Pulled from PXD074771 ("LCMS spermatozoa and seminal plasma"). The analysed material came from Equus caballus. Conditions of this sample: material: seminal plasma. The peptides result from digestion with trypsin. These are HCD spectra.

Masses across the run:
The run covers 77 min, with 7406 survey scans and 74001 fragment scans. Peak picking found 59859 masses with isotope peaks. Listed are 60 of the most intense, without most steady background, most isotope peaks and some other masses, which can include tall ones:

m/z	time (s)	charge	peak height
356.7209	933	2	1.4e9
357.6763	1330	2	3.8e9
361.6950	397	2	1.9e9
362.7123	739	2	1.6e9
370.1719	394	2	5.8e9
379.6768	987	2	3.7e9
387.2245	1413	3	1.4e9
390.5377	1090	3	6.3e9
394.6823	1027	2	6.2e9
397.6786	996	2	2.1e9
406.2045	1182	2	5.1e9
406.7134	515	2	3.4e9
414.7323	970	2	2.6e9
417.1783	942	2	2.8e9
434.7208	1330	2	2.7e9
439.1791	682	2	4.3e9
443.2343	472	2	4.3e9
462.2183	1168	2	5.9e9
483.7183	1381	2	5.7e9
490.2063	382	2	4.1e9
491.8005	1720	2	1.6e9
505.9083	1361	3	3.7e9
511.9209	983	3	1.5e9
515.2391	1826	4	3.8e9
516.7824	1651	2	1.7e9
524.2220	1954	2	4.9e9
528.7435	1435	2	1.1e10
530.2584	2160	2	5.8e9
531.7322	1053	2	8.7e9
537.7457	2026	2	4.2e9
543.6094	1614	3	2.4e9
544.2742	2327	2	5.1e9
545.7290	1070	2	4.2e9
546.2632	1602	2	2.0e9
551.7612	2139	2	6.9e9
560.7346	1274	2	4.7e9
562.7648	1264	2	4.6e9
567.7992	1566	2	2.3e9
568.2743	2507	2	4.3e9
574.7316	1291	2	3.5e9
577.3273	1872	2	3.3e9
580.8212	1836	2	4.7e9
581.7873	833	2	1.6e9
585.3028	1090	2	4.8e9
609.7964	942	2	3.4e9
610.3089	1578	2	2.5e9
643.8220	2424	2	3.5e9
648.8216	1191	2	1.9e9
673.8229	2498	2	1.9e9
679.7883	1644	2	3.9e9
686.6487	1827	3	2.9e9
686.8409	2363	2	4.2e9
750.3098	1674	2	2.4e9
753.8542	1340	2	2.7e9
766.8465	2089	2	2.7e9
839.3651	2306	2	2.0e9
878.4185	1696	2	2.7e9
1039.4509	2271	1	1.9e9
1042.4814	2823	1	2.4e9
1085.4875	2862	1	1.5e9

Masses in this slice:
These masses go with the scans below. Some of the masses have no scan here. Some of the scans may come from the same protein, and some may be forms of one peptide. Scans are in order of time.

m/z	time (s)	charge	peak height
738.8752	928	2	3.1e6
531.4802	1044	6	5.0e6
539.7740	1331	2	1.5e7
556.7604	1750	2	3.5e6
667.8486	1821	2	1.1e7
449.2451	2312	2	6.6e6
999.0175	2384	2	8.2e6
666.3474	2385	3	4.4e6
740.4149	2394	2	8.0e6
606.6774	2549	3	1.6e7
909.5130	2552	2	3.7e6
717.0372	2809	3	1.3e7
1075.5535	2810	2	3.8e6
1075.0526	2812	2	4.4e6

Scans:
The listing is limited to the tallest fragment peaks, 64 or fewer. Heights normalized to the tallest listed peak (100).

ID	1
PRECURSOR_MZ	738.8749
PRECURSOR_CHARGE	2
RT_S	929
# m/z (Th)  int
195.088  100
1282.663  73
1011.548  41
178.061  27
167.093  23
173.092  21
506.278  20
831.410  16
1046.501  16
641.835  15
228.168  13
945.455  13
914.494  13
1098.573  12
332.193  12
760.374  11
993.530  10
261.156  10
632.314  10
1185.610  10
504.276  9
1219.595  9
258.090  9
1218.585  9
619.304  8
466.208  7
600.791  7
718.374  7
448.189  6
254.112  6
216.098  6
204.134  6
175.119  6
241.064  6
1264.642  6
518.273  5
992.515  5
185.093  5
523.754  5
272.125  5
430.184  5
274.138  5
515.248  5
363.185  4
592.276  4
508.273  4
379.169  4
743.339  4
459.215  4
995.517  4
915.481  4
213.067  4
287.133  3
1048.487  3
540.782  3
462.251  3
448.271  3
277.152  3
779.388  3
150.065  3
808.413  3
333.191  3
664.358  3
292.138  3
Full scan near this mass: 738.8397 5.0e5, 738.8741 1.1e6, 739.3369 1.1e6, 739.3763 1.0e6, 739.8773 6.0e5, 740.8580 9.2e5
Ion assignments:
204.134  y2
332.193  y3
504.276  y5
619.304  y6
718.374  y7
914.494  y9
1011.548  y10
506.278  y10²⁺
1098.573  y11
1185.610  y12
1282.663  y13
641.835  y13²⁺
195.088  b2
292.138  b3
379.169  b4
466.208  b5
993.530  y10-H2O
540.782  y11-H2O²⁺
1264.642  y13-H2O
448.189  b5-H2O
167.093  a2
173.092  internal TA
185.093  internal PS
254.112  internal PSS-H2O
272.125  internal PSS
508.273  internal PPVVD
Shortlist:
* GHPSSPPVVDTAQGK: very strong, 99%

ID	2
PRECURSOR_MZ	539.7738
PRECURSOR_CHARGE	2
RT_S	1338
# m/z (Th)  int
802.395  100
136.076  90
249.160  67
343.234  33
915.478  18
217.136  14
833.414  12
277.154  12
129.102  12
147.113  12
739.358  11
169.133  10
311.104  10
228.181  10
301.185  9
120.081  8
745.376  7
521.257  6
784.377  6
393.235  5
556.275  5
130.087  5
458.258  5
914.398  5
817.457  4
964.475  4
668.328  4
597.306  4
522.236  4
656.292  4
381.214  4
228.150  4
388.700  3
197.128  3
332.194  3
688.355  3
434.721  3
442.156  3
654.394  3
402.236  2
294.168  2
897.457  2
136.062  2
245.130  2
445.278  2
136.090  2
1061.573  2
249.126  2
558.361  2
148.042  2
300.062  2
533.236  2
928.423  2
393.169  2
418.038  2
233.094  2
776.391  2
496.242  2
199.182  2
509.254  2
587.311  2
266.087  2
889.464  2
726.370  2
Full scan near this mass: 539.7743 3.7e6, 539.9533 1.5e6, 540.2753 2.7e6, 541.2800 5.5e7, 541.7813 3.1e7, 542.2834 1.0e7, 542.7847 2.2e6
Ion assignments:
147.113  y1
343.234  y3
458.258  y4
587.311  y5
688.355  y6
745.376  y7
802.395  y8
915.478  y9
277.154  b2
129.102  y1-H2O
130.087  y1-NH3
784.377  y8-H2O
897.457  y9-H2O
249.160  a2
169.133  internal PV-CO
197.128  internal PV
136.076  imm. Y
Shortlist:
* YLGGTEDPVK: very strong, 99%

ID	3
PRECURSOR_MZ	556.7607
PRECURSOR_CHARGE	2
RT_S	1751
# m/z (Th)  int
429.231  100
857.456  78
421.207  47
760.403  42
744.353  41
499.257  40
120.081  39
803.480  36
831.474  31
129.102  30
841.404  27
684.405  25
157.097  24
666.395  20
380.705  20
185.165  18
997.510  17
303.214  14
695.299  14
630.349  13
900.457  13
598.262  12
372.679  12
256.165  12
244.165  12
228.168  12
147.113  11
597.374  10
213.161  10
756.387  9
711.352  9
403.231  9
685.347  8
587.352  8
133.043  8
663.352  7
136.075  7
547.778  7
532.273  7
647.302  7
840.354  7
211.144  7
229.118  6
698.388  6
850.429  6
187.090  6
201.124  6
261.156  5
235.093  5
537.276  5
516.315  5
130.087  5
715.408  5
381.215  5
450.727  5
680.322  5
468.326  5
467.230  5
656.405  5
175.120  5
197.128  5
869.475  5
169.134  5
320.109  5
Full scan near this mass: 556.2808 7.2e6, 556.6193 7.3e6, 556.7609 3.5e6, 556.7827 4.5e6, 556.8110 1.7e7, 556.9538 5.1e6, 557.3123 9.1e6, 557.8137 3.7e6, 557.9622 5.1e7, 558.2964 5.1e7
Ion assignments:
147.113  y1
630.349  y6
850.429  y8
320.109  b3
129.102  y1-H2O
130.087  y1-NH3
235.093  a2
136.075  imm. Y
Shortlist:
* MMGYPLSEGK: weak, 60%

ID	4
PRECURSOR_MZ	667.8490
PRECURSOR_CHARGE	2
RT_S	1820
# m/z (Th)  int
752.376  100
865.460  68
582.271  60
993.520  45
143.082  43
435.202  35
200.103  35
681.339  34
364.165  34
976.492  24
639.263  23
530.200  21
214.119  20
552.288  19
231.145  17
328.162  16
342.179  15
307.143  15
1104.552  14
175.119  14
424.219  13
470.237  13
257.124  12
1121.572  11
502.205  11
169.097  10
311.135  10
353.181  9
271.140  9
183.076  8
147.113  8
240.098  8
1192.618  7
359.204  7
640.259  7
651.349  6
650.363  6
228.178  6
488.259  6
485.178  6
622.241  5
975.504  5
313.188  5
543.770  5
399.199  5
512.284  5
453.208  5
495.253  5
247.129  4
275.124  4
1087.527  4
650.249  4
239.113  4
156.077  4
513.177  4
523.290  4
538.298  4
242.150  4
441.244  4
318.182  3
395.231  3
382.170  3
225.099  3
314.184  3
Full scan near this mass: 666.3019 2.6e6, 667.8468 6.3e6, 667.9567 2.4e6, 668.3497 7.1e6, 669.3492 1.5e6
Ion assignments:
147.113  y1
307.143  y2
364.165  y3
435.202  y4
582.271  y5
681.339  y6
752.376  y7
865.460  y8
993.520  y9
1121.572  y10
1192.618  y11
143.082  b2
214.119  b3
342.179  b4
470.237  b5
976.492  y9-NH3
1104.552  y10-NH3
453.208  b5-NH3
314.184  a4
200.103  internal AQ
242.150  internal QI
257.124  internal QQ
271.140  internal AAQ
313.188  internal QIA
318.182  internal AVF
328.162  internal AQQ
399.199  internal AAQQ
441.244  internal AQQI
Shortlist:
* AAAQQIAVFAGC(cam)K: very strong, 99%

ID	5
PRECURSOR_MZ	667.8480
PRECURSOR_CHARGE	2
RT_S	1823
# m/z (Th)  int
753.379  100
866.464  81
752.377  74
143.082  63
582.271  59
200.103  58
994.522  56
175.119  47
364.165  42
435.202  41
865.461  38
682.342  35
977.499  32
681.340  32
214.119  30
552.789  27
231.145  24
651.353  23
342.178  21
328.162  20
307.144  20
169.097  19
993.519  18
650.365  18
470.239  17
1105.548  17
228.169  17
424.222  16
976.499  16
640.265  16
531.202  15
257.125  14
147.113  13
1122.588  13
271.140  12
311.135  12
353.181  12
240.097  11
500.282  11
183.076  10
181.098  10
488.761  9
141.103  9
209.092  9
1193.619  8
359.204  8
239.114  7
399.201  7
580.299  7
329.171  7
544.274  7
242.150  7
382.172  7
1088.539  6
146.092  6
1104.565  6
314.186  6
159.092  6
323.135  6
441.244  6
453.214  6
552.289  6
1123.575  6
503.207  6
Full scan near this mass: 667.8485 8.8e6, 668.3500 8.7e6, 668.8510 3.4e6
Same precursor as scan 4 and at about the same time. The peaks in common include scan 4's y2, y3, y4, y5, y6, y7, y8 and y9.
Ion assignments:
147.113  y1
307.144  y2
364.165  y3
435.202  y4
582.271  y5
681.340  y6
752.377  y7
865.461  y8
993.519  y9
143.082  b2
214.119  b3
342.178  b4
470.239  b5
976.499  y9-NH3
453.214  b5-NH3
271.140  internal AAQ
328.162  internal AQQ
399.201  internal AAQQ
441.244  internal AQQI
Shortlist:
* AAAQQIAVFAGC(cam)K: very strong, 99%

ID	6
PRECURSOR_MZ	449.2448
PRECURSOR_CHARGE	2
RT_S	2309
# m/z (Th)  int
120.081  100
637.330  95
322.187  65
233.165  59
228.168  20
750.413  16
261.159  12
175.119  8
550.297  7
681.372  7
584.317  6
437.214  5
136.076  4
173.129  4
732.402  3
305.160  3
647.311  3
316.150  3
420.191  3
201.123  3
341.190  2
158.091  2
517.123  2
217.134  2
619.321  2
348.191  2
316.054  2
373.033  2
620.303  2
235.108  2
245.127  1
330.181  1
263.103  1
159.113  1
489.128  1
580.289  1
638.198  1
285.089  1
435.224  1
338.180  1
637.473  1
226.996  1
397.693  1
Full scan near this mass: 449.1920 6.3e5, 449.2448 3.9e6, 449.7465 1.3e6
Ion assignments:
175.119  y1
322.187  y2
437.214  y3
550.297  y4
637.330  y5
750.413  y6
261.159  b2
348.191  b3
158.091  y1-NH3
305.160  y2-NH3
420.191  y3-NH3
619.321  y5-H2O
620.303  y5-NH3
732.402  y6-H2O
330.181  b3-H2O
233.165  a2
173.129  internal LS-CO
201.123  internal LS
235.108  internal DF-CO
263.103  internal DF
316.150  internal SLD
120.081  imm. F
Shortlist:
* FLSLDFR: very strong, 99%

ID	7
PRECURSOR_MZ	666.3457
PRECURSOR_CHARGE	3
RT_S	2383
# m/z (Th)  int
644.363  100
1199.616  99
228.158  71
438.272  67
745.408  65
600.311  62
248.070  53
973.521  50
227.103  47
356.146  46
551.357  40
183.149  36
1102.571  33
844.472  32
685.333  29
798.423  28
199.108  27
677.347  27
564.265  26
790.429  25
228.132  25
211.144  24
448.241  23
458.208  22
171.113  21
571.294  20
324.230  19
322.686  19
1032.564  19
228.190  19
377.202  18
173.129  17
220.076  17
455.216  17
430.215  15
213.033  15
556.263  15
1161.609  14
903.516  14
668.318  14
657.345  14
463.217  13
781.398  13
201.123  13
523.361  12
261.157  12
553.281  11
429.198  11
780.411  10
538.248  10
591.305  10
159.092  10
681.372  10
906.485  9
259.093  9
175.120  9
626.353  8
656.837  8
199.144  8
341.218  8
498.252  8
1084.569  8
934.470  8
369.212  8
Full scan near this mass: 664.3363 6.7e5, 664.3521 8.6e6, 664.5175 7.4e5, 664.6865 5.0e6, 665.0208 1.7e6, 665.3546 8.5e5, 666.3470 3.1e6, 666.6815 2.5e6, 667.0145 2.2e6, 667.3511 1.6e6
Ion assignments:
377.202  y3
448.241  y4
644.363  y6
322.686  y6²⁺
745.408  y7
844.472  y8
973.521  y9
1102.571  y10
1199.616  y11
600.311  y11²⁺
248.070  b2
458.208  b4
571.294  b5
685.333  b6
798.423  b7
626.353  y6-H2O
591.305  y11-H2O²⁺
553.281  b5-H2O
780.411  b7-H2O
781.398  b7-NH3
220.076  a2
430.215  a4
173.129  internal VT-CO
183.149  internal PI-CO
199.108  internal TP
201.123  internal VT
211.144  internal PI
227.103  internal PE
259.093  internal EE
324.230  internal PIL
341.218  internal ILN
356.146  internal PEE
369.212  internal TPVA
438.272  internal PILN
455.216  internal PEEV
498.252  internal PVATE
551.357  internal PILNI
556.263  internal PEEVT
Shortlist:
* SC(cam)PILNIPEEVTPVATEK: very strong, 99%
Further peaks fit a co-eluting peptide: GIEELLLTSDNK, charge 2, m/z 666.36; its peaks: b2 171.113, y2 261.157, b4 429.198, y4 463.217, y5 564.265, y6 677.347, y7 790.429, y8 903.516, y9 1032.564

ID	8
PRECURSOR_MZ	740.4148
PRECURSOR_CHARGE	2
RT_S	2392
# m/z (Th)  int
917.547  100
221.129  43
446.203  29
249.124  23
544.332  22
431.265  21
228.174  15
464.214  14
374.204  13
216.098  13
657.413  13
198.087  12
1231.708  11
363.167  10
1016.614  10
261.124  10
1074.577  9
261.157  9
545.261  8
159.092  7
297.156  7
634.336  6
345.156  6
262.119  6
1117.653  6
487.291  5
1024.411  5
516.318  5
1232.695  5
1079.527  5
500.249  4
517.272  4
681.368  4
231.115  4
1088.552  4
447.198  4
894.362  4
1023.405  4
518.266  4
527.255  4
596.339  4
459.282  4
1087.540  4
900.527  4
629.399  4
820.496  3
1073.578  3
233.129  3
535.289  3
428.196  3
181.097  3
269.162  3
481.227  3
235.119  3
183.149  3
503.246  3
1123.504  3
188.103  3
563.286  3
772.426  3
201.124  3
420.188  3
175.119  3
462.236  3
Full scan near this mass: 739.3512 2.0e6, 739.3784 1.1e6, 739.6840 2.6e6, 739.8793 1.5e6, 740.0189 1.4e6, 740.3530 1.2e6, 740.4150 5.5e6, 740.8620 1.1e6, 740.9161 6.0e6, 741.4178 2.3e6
Ion assignments:
261.157  y2
431.265  y4
820.496  y7
917.547  y8
459.282  y8²⁺
1016.614  y9
1117.653  y10
1231.708  y11
249.124  b2
363.167  b3
464.214  b4
563.286  b5
900.527  y8-NH3
231.115  b2-H2O
345.156  b3-H2O
446.203  b4-H2O
221.129  a2
535.289  a5
188.103  internal NT-CO
198.087  internal NT-H2O
201.124  internal TV
216.098  internal NT
233.129  internal PY-CO
261.124  internal PY
262.119  internal FN
487.291  internal PYII
Shortlist:
* TFNTVPYIIGINK: very strong, 99%
Further peaks fit a co-eluting peptide: KAEPLGPWSQVEGMEDWEK, charge 3, m/z 739.35; its peaks: y3 462.236, b6 596.339, y7 894.362, y8 1023.405

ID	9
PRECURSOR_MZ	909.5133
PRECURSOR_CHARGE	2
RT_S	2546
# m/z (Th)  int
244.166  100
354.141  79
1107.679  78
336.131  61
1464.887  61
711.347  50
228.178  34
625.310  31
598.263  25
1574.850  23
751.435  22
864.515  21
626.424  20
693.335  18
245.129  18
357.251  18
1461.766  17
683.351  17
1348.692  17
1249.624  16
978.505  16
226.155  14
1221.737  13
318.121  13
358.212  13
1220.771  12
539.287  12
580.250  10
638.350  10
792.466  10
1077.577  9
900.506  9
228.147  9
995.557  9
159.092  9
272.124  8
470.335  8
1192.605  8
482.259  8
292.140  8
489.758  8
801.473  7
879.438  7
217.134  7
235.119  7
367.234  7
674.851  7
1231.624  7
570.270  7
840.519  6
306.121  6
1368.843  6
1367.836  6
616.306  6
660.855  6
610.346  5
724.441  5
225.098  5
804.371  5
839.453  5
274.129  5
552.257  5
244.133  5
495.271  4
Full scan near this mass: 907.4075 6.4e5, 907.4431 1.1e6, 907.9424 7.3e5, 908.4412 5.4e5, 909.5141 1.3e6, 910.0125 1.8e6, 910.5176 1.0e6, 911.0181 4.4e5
Ion assignments:
244.166  y2
357.251  y3
470.335  y4
626.424  y6
840.519  y8
1107.679  y11
1220.771  y12
1367.836  y13
1464.887  y14
801.473  y15²⁺
354.141  b3
598.263  b5
711.347  b6
879.438  b8
978.505  b9
489.758  b9²⁺
1077.577  b10
539.287  b10²⁺
1192.605  b11
1249.624  b12
625.310  b12²⁺
1348.692  b13
674.851  b13²⁺
1461.766  b14
1574.850  b15
226.155  y2-H2O
724.441  y14-NH3²⁺
792.466  y15-H2O²⁺
336.131  b3-H2O
580.250  b5-H2O
693.335  b6-H2O
1231.624  b12-H2O
616.306  b12-H2O²⁺
570.270  a5
683.351  a6
900.506  precursor-H2O²⁺
217.134  internal PF-CO
225.098  internal SH
235.119  internal HP
245.129  internal PF
272.124  internal VDG
358.212  internal PFL
367.234  internal PAVV
482.259  internal PAVVD
495.271  internal HPFL
1368.843  y13 iso1
Shortlist:
* ESHPFLPAVVDGVLLPK: very strong, 99%

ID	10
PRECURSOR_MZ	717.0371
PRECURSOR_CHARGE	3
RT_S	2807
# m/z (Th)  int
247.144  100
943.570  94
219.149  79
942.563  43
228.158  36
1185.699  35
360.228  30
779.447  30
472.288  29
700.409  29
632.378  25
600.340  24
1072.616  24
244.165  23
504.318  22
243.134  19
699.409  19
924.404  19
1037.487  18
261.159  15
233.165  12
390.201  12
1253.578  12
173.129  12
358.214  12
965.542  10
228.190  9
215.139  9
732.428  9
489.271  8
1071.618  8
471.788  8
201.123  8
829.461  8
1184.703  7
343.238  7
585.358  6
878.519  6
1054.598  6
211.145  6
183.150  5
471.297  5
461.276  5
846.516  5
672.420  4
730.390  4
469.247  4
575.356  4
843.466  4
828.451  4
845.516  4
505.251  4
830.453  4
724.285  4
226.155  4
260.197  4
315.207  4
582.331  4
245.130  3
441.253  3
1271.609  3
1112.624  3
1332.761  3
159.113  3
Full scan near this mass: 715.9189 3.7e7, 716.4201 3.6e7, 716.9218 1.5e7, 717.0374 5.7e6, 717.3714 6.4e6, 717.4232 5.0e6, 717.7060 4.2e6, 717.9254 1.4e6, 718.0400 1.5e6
Ion assignments:
260.197  y2
504.318  y4
575.356  y5
632.378  y6
779.447  y7
878.519  y8
965.542  y9
1112.624  y10
201.123  b2
924.404  b9
1037.487  b10
1271.609  b12
1253.578  b12-H2O
173.129  a2
Shortlist:
* TVIGDHGDEIFSVFGAPFLK: very strong, 99%
Further peaks fit a co-eluting peptide: VFLEPLFLEVPK, charge 2, m/z 715.92; its peaks: y2 244.165, b2 247.144, b3 360.228, b4 489.271, y5 585.358, b6 699.409, y6 732.428, y7 845.516, y8 942.563

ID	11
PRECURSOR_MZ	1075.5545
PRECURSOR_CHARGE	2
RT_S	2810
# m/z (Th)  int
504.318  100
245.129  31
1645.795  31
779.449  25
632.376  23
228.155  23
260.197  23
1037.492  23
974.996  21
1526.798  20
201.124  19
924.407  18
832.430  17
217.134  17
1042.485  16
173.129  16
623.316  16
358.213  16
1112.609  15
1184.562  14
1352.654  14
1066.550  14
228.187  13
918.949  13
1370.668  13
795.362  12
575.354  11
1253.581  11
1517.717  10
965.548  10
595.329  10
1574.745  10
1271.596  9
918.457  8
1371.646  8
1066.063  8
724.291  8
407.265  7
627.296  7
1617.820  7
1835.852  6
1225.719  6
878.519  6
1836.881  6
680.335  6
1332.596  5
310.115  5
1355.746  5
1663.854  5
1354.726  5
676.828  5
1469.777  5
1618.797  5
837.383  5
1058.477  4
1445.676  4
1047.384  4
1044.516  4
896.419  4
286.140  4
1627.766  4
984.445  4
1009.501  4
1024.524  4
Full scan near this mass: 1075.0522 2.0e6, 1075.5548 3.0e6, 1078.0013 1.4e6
Ion assignments:
260.197  y2
407.265  y3
504.318  y4
575.354  y5
632.376  y6
779.449  y7
878.519  y8
965.548  y9
1112.609  y10
1225.719  y11
1354.726  y12
1469.777  y13
1526.798  y14
1663.854  y15
832.430  y15²⁺
918.457  y17²⁺
974.996  y18²⁺
1024.524  y19²⁺
201.124  b2
623.316  b6
680.335  b7
795.362  b8
924.407  b9
1037.492  b10
1184.562  b11
1271.596  b12
1370.668  b13
1517.717  b14
1574.745  b15
1645.795  b16
1253.581  b12-H2O
627.296  b12-H2O²⁺
1352.654  b13-H2O
676.828  b13-H2O²⁺
1627.766  b16-H2O
173.129  a2
1009.501  a10
1066.063  precursor-H2O²⁺
1066.550  precursor-NH3²⁺
217.134  internal PF-CO
245.129  internal PF
286.140  internal IGD
310.115  internal GDH
358.213  internal PFL
Shortlist:
* TVIGDHGDEIFSVFGAPFLK at M+1: very strong, 99%

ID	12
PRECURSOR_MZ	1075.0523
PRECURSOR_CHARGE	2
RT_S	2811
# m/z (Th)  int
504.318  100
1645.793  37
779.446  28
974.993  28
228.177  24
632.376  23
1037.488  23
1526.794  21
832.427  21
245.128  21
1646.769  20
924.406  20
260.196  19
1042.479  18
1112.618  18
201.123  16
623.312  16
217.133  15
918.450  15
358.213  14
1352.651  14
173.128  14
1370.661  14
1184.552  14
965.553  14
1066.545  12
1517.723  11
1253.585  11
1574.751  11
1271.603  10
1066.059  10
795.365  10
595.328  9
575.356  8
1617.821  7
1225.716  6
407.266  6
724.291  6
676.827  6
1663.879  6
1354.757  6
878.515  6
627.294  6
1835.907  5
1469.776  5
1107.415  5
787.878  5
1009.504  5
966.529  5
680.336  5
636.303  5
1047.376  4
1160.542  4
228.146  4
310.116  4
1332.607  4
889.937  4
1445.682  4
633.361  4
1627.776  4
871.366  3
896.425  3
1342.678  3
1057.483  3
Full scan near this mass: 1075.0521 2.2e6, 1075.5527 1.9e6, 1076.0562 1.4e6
The same neutral mass as scan 10, at another charge and at about the same time. Shared peaks include scan 10's y2, y4, y5, y6, y7, y8, y9 and y10.
Ion assignments:
260.196  y2
407.266  y3
504.318  y4
575.356  y5
632.376  y6
779.446  y7
878.515  y8
965.553  y9
1112.618  y10
1225.716  y11
1354.757  y12
1469.776  y13
1526.794  y14
832.427  y15²⁺
889.937  y16²⁺
1835.907  y17
918.450  y17²⁺
974.993  y18²⁺
201.123  b2
623.312  b6
680.336  b7
795.365  b8
924.406  b9
1037.488  b10
1184.552  b11
1271.603  b12
636.303  b12²⁺
1370.661  b13
1517.723  b14
1574.751  b15
787.878  b15²⁺
1645.793  b16
1253.585  b12-H2O
627.294  b12-H2O²⁺
1352.651  b13-H2O
676.827  b13-H2O²⁺
1627.776  b16-H2O
173.128  a2
1066.059  precursor-H2O²⁺
1066.545  precursor-NH3²⁺
217.133  internal PF-CO
245.128  internal PF
310.116  internal GDH
358.213  internal PFL
Shortlist:
* TVIGDHGDEIFSVFGAPFLK: very strong, 99%

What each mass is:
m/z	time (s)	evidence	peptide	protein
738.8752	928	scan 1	GHPSSPPVVDTAQGK	a variant or close relative of Carboxylic ester hydrolase (A0A3Q2HQV6)
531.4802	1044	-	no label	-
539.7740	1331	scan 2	YLGGTEDPVK	Carboxylic ester hydrolase (A0A3Q2HQV6)
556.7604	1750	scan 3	MMGYPLSEGK (uncertain)	Carboxylic ester hydrolase (A0A3Q2HQV6), if the peptide is right
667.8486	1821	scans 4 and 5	AAAQQIAVFAGC(cam)K	Carboxylic ester hydrolase (A0A3Q2HQV6)
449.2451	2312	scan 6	FLSLDFR	Carboxylic ester hydrolase (A0A3Q2HQV6)
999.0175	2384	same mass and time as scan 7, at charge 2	SC(cam)PILNIPEEVTPVATEK	Carboxylic ester hydrolase (A0A3Q2HQV6)
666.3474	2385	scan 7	SC(cam)PILNIPEEVTPVATEK	Carboxylic ester hydrolase (A0A3Q2HQV6)
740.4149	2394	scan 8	TFNTVPYIIGINK	Carboxylic ester hydrolase (A0A3Q2HQV6)
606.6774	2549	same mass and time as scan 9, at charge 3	ESHPFLPAVVDGVLLPK	Carboxylic ester hydrolase (A0A3Q2HQV6)
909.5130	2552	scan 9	ESHPFLPAVVDGVLLPK	Carboxylic ester hydrolase (A0A3Q2HQV6)
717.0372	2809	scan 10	TVIGDHGDEIFSVFGAPFLK	Carboxylic ester hydrolase (A0A3Q2HQV6)
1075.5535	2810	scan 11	TVIGDHGDEIFSVFGAPFLK at M+1	Carboxylic ester hydrolase (A0A3Q2HQV6)
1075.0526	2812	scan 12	TVIGDHGDEIFSVFGAPFLK	Carboxylic ester hydrolase (A0A3Q2HQV6)

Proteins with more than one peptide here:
- Scans 1, 2, 4, 5, 6, 7, 8, 9, 10, 11 and 12: 8 peptides of Carboxylic ester hydrolase (LOC100050992, A0A3Q2HQV6) or of its close relatives. Scan 3 may belong here too.